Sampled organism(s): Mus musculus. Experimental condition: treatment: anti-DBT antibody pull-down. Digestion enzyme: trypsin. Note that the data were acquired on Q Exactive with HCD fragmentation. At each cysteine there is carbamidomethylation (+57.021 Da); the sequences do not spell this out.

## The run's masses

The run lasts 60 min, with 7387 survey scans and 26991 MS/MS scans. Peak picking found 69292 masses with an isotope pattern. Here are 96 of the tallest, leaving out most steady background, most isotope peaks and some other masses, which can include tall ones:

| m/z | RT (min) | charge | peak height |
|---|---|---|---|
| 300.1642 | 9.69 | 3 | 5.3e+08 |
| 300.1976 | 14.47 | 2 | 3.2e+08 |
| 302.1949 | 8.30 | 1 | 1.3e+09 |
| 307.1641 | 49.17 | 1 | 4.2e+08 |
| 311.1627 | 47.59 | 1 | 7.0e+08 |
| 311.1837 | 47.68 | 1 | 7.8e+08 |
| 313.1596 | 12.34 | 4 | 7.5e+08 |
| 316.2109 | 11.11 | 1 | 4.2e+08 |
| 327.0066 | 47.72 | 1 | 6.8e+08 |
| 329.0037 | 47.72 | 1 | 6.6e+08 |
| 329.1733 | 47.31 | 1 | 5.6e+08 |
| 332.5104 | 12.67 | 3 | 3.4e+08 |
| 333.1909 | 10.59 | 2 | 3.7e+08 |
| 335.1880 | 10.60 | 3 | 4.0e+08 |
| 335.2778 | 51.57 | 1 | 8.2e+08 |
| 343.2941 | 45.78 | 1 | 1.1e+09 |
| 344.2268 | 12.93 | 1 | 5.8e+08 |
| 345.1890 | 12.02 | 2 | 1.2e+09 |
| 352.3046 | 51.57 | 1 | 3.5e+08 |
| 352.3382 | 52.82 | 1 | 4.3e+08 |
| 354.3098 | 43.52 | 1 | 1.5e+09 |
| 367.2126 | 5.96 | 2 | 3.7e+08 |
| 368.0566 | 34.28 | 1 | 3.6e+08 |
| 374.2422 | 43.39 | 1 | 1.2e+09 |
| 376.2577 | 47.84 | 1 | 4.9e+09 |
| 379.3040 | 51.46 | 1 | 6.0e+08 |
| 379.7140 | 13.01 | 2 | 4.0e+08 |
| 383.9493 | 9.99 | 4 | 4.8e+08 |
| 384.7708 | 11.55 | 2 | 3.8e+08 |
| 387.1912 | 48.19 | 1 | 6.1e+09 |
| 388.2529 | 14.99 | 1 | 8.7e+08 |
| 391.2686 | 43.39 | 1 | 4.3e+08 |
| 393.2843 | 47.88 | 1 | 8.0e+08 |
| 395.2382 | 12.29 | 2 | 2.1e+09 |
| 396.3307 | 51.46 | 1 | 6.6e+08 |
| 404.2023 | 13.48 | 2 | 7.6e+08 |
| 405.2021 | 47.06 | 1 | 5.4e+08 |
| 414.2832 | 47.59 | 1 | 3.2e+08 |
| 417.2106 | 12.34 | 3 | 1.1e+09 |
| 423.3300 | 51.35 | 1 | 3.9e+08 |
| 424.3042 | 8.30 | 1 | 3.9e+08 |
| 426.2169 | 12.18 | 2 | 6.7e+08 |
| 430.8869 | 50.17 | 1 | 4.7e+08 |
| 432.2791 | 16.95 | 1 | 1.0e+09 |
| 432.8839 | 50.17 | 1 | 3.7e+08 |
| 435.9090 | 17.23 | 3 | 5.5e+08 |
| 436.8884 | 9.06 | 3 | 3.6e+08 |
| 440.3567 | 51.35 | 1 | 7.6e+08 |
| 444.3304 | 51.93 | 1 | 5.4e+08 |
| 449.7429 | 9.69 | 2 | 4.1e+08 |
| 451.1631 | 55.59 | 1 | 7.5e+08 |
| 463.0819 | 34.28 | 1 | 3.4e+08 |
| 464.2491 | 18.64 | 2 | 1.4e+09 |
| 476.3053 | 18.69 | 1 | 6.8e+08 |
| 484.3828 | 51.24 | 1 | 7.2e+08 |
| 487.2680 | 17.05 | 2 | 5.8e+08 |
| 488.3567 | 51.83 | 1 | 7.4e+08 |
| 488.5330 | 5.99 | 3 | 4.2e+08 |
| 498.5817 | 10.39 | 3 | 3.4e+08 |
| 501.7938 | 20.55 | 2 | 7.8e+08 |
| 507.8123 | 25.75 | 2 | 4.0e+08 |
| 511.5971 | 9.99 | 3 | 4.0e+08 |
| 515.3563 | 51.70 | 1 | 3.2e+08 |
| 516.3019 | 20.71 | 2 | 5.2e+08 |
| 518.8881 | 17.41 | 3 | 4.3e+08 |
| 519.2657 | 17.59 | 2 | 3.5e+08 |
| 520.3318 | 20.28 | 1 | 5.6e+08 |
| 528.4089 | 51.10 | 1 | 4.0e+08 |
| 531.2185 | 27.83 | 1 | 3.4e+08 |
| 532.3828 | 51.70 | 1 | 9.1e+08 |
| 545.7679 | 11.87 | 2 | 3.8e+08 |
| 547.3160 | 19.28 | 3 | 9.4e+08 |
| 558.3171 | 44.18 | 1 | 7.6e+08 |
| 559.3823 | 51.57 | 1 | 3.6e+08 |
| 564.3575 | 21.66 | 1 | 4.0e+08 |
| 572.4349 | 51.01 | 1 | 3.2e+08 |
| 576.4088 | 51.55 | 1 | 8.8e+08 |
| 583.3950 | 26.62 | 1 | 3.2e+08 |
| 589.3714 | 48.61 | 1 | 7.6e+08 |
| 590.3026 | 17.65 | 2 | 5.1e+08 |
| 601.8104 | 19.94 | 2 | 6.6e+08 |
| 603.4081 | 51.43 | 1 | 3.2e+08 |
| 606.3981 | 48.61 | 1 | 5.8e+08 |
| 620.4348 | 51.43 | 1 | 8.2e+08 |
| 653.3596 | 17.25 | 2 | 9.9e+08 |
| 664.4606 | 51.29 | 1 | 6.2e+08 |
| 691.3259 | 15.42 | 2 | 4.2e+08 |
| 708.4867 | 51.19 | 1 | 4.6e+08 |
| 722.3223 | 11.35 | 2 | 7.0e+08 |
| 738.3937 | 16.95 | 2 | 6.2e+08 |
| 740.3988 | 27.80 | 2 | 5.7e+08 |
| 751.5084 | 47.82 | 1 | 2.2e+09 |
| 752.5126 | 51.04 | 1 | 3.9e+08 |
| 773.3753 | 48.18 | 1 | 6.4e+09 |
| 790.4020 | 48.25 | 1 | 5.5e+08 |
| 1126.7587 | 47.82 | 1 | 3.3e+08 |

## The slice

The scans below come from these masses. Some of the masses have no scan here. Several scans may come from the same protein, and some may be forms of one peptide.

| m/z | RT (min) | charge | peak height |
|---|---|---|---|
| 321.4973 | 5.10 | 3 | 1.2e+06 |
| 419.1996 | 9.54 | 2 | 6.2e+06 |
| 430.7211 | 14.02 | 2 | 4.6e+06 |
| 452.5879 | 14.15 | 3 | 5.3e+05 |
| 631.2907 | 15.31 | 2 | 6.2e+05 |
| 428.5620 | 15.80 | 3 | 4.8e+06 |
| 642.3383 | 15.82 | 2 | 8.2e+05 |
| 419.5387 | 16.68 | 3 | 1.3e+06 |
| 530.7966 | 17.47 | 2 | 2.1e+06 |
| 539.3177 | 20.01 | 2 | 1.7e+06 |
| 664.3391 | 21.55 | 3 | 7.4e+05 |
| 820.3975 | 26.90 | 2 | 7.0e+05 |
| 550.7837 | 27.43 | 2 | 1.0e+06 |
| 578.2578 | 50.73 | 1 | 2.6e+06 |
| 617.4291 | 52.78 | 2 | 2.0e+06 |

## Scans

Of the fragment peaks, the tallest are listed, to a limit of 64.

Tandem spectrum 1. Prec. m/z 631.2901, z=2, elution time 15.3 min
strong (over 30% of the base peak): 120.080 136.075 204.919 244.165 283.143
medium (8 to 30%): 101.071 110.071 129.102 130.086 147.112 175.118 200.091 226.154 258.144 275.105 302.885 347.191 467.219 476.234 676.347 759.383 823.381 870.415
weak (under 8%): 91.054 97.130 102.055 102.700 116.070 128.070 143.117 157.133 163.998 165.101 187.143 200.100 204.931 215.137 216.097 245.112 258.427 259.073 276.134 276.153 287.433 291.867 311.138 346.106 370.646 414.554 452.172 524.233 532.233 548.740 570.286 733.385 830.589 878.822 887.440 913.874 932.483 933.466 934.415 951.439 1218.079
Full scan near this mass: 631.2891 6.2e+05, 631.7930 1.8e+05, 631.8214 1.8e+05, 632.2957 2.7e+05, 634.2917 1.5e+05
Best hit: YFQM[+15.9949]SLEAEK
Estimated probability: 99%
Labelled peaks:
| m/z | ion |
|---|---|
| 147.112 | y1 +K |
| 276.153 | y2 +E |
| 347.191 | y3 +A |
| 476.234 | y4 +E |
| 676.347 | y6 +SL |
| 823.381 | y7 +M[+15.9949] |
| 951.439 | y8 +Q |
| 311.138 | b2 +YF |
| 129.102 | y1-H2O |
| 130.086 | y1-NH3 |
| 258.144 | y2-H2O |
| 759.383 | y7-CH4SO |
| 887.440 | y8-CH4SO |
| 934.415 | y8-NH3 |
| 467.219 | y8-H2O^2 |
| 283.143 | a2 |
| 101.071 | immonium Q |
| 102.055 | immonium E |
| 120.080 | immonium F |
| 136.075 | immonium Y |

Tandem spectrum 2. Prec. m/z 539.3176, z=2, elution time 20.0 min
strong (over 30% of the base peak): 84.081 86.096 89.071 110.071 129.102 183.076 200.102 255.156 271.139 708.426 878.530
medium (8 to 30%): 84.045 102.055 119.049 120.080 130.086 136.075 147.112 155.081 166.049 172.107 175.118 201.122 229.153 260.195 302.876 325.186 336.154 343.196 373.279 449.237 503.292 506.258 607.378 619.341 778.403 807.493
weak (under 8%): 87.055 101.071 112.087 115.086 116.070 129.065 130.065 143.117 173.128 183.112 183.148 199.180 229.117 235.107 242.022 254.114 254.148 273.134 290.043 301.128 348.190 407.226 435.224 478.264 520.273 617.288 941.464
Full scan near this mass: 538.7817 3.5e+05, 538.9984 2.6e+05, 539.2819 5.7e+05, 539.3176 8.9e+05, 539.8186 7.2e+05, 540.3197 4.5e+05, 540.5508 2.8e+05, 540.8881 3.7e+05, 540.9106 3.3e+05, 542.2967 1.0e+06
Best hit: AQAVTAYIIK
Estimated probability: 99%
Labelled peaks:
| m/z | ion |
|---|---|
| 147.112 | y1 +K |
| 260.195 | y2 +I |
| 373.279 | y3 +I |
| 607.378 | y5 +AY |
| 708.426 | y6 +T |
| 807.493 | y7 +V |
| 878.530 | y8 +A |
| 200.102 | b2 +AQ |
| 271.139 | b3 +A |
| 129.102 | y1-H2O |
| 130.086 | y1-NH3 |
| 183.076 | b2-NH3 |
| 254.114 | b3-NH3 |
| 172.107 | a2 |
| 173.128 | int(VT-CO) |
| 183.112 | int(VT-H2O) |
| 201.122 | int(VT) |
| 235.107 | int(AY) |
| 336.154 | int(TAY) |
| 343.196 | int(AVTA) |
| 348.190 | int(AYI) |
| 435.224 | int(VTAY) |
| 449.237 | int(TAYI) |
| 84.045 | immonium Q-NH3 |
| 84.081 | immonium K-NH3 |
| 86.096 | immonium L/I |
| 101.071 | immonium Q |
| 136.075 | immonium Y |

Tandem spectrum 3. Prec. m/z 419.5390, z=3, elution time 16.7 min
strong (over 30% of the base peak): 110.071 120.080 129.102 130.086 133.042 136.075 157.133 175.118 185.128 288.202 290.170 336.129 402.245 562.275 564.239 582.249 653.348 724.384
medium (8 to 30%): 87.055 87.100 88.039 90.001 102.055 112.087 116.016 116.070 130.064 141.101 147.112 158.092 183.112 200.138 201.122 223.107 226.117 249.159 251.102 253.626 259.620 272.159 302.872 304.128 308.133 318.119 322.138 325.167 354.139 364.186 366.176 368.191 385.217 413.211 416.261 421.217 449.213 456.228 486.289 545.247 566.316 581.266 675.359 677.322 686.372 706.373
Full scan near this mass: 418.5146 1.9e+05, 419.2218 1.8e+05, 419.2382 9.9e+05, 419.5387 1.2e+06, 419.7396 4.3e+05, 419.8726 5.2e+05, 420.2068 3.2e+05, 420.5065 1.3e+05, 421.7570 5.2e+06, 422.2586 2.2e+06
Best hit: ESHLDICNLR
Estimated probability: 99%
Labelled peaks:
| m/z | ion |
|---|---|
| 175.118 | y1 +R |
| 288.202 | y2 +L |
| 402.245 | y3 +N |
| 562.275 | y4 +C |
| 675.359 | y5 +I |
| 354.139 | b3 +ESH |
| 582.249 | b5 +LD |
| 158.092 | y1-NH3 |
| 385.217 | y3-NH3 |
| 545.247 | y4-NH3 |
| 336.129 | b3-H2O |
| 449.213 | b4-H2O |
| 564.239 | b5-H2O |
| 677.322 | b6-H2O |
| 102.055 | a1 |
| 366.176 | int(HLD) |
| 87.055 | immonium N |
| 88.039 | immonium D |
| 110.071 | immonium H |
| 112.087 | immonium R-NH3 |
| 133.042 | immonium C(cam) |

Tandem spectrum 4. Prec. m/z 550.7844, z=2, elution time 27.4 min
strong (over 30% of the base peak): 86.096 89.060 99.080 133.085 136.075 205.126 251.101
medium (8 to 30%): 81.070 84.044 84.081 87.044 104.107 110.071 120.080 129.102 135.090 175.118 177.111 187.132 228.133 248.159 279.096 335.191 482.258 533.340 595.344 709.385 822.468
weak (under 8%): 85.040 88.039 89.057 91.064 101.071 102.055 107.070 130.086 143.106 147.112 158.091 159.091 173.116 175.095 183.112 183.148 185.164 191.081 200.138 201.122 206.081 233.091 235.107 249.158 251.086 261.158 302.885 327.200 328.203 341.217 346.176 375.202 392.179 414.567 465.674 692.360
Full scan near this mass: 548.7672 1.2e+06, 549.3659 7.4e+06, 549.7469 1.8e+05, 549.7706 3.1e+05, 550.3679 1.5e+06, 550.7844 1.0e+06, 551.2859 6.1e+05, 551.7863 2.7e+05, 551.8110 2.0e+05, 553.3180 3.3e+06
Best hit: DYINLFSTK
Estimated probability: 99%
Labelled peaks:
| m/z | ion |
|---|---|
| 147.112 | y1 +K |
| 248.159 | y2 +T |
| 335.191 | y3 +S |
| 482.258 | y4 +F |
| 595.344 | y5 +L |
| 709.385 | y6 +N |
| 822.468 | y7 +I |
| 279.096 | b2 +DY |
| 392.179 | b3 +I |
| 129.102 | y1-H2O |
| 130.086 | y1-NH3 |
| 692.360 | y6-NH3 |
| 88.039 | a1 |
| 251.101 | a2 |
| 200.138 | int(IN-CO) |
| 228.133 | int(IN) |
| 235.107 | int(FS) |
| 261.158 | int(LF) |
| 341.217 | int(INL) |
| 375.202 | int(NLF) |
| 84.081 | immonium K-NH3 |
| 86.096 | immonium L/I |
| 120.080 | immonium F |
| 136.075 | immonium Y |

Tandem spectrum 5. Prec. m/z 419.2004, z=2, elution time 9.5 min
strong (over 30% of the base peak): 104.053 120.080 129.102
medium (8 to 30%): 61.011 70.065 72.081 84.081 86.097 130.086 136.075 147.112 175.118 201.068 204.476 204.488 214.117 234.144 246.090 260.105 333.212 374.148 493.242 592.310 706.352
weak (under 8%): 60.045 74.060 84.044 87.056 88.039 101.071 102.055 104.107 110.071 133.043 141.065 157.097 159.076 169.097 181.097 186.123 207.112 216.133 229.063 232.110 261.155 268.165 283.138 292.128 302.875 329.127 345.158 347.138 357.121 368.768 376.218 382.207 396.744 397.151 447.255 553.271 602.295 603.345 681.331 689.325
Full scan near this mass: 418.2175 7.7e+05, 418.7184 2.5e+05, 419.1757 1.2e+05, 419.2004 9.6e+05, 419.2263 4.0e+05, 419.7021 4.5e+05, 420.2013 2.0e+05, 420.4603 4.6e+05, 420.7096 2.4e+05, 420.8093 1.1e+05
Best hit: MNVCVSK
Estimated probability: 99%
Labelled peaks:
| m/z | ion |
|---|---|
| 147.112 | y1 +K |
| 234.144 | y2 +S |
| 333.212 | y3 +V |
| 493.242 | y4 +C |
| 592.310 | y5 +V |
| 706.352 | y6 +N |
| 246.090 | b2 +MN |
| 345.158 | b3 +V |
| 129.102 | y1-H2O |
| 130.086 | y1-NH3 |
| 216.133 | y2-H2O |
| 689.325 | y6-NH3 |
| 229.063 | b2-NH3 |
| 186.123 | int(NV-CO) |
| 214.117 | int(NV) |
| 232.110 | int(VC-CO) |
| 260.105 | int(VC) |
| 329.127 | int(CVS-H2O) |
| 347.138 | int(CVS) |
| 374.148 | int(NVC) |
| 60.045 | immonium S |
| 72.081 | immonium V |
| 84.081 | immonium K-NH3 |
| 87.056 | immonium N |
| 104.053 | immonium M |
| 133.043 | immonium C(cam) |

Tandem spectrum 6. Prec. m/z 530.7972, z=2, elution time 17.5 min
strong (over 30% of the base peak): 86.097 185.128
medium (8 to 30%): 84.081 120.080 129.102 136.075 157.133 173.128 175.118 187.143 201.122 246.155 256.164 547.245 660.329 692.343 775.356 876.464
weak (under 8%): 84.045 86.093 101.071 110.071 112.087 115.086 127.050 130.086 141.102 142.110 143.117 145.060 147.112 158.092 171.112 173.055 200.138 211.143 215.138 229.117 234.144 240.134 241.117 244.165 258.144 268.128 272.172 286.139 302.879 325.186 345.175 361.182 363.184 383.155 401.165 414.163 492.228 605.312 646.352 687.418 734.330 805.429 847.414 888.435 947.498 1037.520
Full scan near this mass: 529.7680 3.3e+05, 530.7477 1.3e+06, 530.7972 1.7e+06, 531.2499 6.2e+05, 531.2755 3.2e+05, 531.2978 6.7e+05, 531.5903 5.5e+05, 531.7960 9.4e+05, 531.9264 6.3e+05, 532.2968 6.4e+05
Best hit: LAALSIEESK
Estimated probability: 99%
Labelled peaks:
| m/z | ion |
|---|---|
| 147.112 | y1 +K |
| 234.144 | y2 +S |
| 363.184 | y3 +E |
| 492.228 | y4 +E |
| 605.312 | y5 +I |
| 692.343 | y6 +S |
| 805.429 | y7 +L |
| 876.464 | y8 +A |
| 947.498 | y9 +A |
| 185.128 | b2 +LA |
| 256.164 | b3 +A |
| 129.102 | y1-H2O |
| 130.086 | y1-NH3 |
| 345.175 | y3-H2O |
| 157.133 | a2 |
| 173.128 | int(LS-CO) |
| 201.122 | int(LS) |
| 84.045 | immonium E-H2O |
| 84.081 | immonium K-NH3 |
| 86.097 | immonium L/I |
Probable co-eluting peptide: DGEVLEDQR (2+, m/z 530.75): b2 173.055, y1 175.118, b4 401.165, y4 547.245, y5 660.329, y7 888.435

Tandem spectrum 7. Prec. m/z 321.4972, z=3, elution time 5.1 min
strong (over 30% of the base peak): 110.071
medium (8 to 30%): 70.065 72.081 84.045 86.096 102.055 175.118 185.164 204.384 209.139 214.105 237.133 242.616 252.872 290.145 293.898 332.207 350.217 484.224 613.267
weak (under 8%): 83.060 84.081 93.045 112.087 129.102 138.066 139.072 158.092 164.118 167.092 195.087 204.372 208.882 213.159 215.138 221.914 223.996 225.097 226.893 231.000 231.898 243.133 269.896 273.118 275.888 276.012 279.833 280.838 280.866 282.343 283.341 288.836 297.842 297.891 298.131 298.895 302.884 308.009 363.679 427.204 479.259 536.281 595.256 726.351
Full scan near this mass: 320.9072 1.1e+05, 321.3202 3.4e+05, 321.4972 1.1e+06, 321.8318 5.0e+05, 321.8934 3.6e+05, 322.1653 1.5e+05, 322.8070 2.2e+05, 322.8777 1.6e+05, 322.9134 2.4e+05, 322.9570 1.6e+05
Best hit: HVLEGHDR
Estimated probability: 99%
Labelled peaks:
| m/z | ion |
|---|---|
| 175.118 | y1 +R |
| 290.145 | y2 +D |
| 427.204 | y3 +H |
| 214.105 | y3^2 |
| 484.224 | y4 +G |
| 242.616 | y4^2 |
| 613.267 | y5 +E |
| 726.351 | y6 +L |
| 363.679 | y6^2 |
| 237.133 | b2 +HV |
| 350.217 | b3 +L |
| 479.259 | b4 +E |
| 536.281 | b5 +G |
| 158.092 | y1-NH3 |
| 273.118 | y2-NH3 |
| 595.256 | y5-H2O |
| 298.131 | y5-H2O^2 |
| 332.207 | b3-H2O |
| 209.139 | a2 |
| 167.092 | int(GH-CO) |
| 185.164 | int(VL-CO) |
| 195.087 | int(GH) |
| 213.159 | int(VL) |
| 215.138 | int(LE-CO) |
| 243.133 | int(LE) |
| 72.081 | immonium V |
| 84.045 | immonium E-H2O |
| 86.096 | immonium L/I |
| 102.055 | immonium E |
| 110.071 | immonium H |
| 112.087 | immonium R-NH3 |

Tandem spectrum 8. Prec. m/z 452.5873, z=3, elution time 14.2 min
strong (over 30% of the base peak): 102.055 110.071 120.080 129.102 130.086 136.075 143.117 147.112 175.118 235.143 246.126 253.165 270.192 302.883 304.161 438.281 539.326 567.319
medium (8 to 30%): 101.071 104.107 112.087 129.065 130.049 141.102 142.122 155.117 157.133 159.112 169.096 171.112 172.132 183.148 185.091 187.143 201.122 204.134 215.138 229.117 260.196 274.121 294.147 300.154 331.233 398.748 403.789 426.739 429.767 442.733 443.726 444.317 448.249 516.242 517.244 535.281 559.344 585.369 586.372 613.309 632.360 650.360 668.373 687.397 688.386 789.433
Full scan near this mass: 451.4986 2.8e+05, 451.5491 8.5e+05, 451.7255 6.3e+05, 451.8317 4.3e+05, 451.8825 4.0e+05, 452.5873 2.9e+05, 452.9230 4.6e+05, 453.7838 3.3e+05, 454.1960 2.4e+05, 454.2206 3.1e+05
Best hit: LRPAETEDIAIK
Estimated probability: 99%
Labelled peaks:
| m/z | ion |
|---|---|
| 147.112 | y1 +K |
| 260.196 | y2 +I |
| 331.233 | y3 +A |
| 444.317 | y4 +I |
| 559.344 | y5 +D |
| 688.386 | y6 +E |
| 789.433 | y7 +T |
| 270.192 | b2 +LR |
| 438.281 | b4 +PA |
| 567.319 | b5 +E |
| 668.373 | b6 +T |
| 129.102 | y1-H2O |
| 130.086 | y1-NH3 |
| 253.165 | b2-NH3 |
| 175.118 | b3-H2O^2 |
| 650.360 | b6-H2O |
| 539.326 | a5 |
| 300.154 | int(DIA) |
| 102.055 | immonium E |
| 112.087 | immonium R-NH3 |

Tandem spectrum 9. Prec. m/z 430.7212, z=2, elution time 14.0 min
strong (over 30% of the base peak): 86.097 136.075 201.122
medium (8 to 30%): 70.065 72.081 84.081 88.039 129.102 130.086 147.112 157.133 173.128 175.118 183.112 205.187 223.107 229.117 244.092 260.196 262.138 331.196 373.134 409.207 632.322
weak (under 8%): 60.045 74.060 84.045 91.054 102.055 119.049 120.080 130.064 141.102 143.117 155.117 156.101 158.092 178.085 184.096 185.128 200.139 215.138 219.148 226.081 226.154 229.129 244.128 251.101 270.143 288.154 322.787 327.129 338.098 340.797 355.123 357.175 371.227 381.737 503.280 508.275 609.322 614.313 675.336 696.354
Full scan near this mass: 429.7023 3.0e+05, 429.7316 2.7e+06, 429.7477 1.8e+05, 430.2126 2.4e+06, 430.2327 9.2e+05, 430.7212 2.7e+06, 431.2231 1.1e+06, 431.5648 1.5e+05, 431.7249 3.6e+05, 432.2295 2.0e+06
Best hit: DLENEIK
Estimated probability: 60%
Alternative assignments: something else [40%]
Labelled peaks:
| m/z | ion |
|---|---|
| 147.112 | y1 +K |
| 260.196 | y2 +I |
| 503.280 | y4 +NE |
| 632.322 | y5 +E |
| 229.117 | b2 +DL |
| 129.102 | y1-H2O |
| 130.086 | y1-NH3 |
| 371.227 | y3-H2O |
| 614.313 | y5-H2O |
| 88.039 | a1 |
| 201.122 | a2 |
| 355.123 | int(ENE-H2O) |
| 357.175 | int(LEN) |
| 373.134 | int(ENE) |
| 84.045 | immonium E-H2O |
| 84.081 | immonium K-NH3 |
| 86.097 | immonium L/I |
| 102.055 | immonium E |

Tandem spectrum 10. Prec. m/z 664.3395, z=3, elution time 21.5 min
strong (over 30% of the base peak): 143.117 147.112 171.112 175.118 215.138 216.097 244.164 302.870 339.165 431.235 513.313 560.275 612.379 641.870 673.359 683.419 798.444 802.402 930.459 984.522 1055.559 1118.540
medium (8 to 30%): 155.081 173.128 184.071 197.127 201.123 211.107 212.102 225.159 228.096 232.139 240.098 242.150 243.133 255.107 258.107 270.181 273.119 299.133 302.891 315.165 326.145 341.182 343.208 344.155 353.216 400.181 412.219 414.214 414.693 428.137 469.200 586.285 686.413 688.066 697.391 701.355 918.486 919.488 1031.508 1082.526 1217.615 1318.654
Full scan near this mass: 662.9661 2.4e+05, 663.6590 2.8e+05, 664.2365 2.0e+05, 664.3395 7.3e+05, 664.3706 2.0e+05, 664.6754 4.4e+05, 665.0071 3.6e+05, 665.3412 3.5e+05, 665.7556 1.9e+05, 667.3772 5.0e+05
Best hit: GLVSSASATVSTQELEAQGR
Estimated probability: 99%
Labelled peaks:
| m/z | ion |
|---|---|
| 175.118 | y1 +R |
| 232.139 | y2 +G |
| 431.235 | y4 +AQ |
| 560.275 | y5 +E |
| 802.402 | y7 +EL |
| 930.459 | y8 +Q |
| 1031.508 | y9 +T |
| 1118.540 | y10 +S |
| 1217.615 | y11 +V |
| 171.112 | b2 +GL |
| 270.181 | b3 +V |
| 1318.654 | b14 |
| 414.214 | y4-NH3 |
| 143.117 | a2 |

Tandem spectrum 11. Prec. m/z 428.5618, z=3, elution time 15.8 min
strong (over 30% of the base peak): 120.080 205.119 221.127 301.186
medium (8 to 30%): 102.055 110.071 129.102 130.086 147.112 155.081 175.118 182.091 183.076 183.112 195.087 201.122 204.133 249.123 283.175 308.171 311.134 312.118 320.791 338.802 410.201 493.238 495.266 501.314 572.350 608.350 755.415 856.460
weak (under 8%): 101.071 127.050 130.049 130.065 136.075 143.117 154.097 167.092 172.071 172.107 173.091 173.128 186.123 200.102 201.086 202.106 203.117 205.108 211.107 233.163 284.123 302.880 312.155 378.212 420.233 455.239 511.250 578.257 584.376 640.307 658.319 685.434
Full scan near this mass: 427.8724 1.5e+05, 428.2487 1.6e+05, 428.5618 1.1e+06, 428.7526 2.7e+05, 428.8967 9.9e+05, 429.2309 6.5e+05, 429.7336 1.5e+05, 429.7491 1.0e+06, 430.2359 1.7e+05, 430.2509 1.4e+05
Best hit: QAEVTFLGHPGK
Estimated probability: 99%
Labelled peaks:
| m/z | ion |
|---|---|
| 147.112 | y1 +K |
| 204.133 | y2 +G |
| 301.186 | y3 +P |
| 495.266 | y5 +GH |
| 608.350 | y6 +L |
| 755.415 | y7 +F |
| 378.212 | y7^2 |
| 856.460 | y8 +T |
| 200.102 | b2 +QA |
| 129.102 | y1-H2O |
| 130.086 | y1-NH3 |
| 186.123 | y2-H2O |
| 283.175 | y3-H2O |
| 420.233 | y4-H2O |
| 182.091 | b2-H2O |
| 183.076 | b2-NH3 |
| 311.134 | b3-H2O |
| 312.118 | b3-NH3 |
| 410.201 | b4-H2O |
| 511.250 | b5-H2O |
| 658.319 | b6-H2O |
| 101.071 | a1 |
| 172.107 | a2 |
| 155.081 | int(PG) |
| 167.092 | int(GH-CO) |
| 173.091 | int(AE-CO) |
| 173.128 | int(VT-CO) |
| 183.112 | int(VT-H2O) |
| 195.087 | int(GH) |
| 201.086 | int(AE) |
| 201.122 | int(VT) |
| 221.127 | int(TF-CO) |
| 249.123 | int(TF) |
| 308.171 | int(LGH) |
| 455.239 | int(FLGH) |
| 102.055 | immonium E |
| 110.071 | immonium H |
| 120.080 | immonium F |

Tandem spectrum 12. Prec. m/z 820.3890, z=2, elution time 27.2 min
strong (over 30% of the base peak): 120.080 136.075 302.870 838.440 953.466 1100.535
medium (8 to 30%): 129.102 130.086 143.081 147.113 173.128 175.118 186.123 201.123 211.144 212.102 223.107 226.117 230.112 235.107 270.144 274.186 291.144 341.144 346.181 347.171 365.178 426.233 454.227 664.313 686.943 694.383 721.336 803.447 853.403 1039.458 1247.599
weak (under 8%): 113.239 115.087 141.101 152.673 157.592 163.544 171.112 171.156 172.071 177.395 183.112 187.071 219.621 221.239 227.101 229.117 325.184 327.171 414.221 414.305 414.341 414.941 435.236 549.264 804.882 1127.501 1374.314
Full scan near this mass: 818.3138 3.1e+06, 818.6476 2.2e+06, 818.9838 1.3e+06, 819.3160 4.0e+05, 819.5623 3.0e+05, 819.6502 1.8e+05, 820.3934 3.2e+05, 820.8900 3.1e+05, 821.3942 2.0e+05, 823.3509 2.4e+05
Best hit: AASYFFDGSSYAVVR
Estimated probability: 99%
Labelled peaks:
| m/z | ion |
|---|---|
| 175.118 | y1 +R |
| 274.186 | y2 +V |
| 694.383 | y6 |
| 838.440 | y8 +GS |
| 953.466 | y9 +D |
| 1100.535 | y10 +F |
| 1247.599 | y11 +F |
| 143.081 | b2 +AA |
| 230.112 | b3 +S |
| 212.102 | b3-H2O |
| 115.087 | a2 |
| 171.112 | int(AV) |
| 235.107 | int(YA) |
| 120.080 | immonium F |
| 136.075 | immonium Y |

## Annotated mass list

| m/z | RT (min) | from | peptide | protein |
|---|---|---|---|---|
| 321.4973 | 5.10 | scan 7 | HVLEGHDR | Copa |
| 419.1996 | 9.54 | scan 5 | MNVCVSK | Hnrnpl |
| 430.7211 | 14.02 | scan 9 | DLENEIK (uncertain) | - |
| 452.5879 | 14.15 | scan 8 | LRPAETEDIAIK | Abcc9 |
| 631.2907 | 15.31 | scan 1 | YFQM[+15.9949]SLEAEK | Lamb1 |
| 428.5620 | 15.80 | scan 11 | QAEVTFLGHPGK | Nid1 |
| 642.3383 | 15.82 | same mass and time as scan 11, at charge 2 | QAEVTFLGHPGK | Nid1 |
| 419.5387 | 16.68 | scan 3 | ESHLDICNLR | Ppp1r3a |
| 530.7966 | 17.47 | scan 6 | LAALSIEESK | Lama4 |
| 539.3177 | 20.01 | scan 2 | AQAVTAYIIK | Ppp1r3a |
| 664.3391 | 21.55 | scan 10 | GLVSSASATVSTQELEAQGR | Ppp1r3a |
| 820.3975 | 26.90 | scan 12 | AASYFFDGSSYAVVR | Lama4 |
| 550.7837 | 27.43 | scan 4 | DYINLFSTK | Ldb3 |
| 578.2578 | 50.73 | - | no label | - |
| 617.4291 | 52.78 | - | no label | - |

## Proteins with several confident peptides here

- Scans 2, 3 and 10: 3 peptides of Protein phosphatase 1 regulatory subunit 3A (Ppp1r3a, Q99MR9). These scans cover residues 702-711, 781-790 and 1012-1031 of its 1089 residues.
- Scans 6 and 12: 2 peptides of Laminin subunit alpha-4 (Lama4, P97927). These scans cover residues 279-288 and 1042-1056 of its 1816 residues.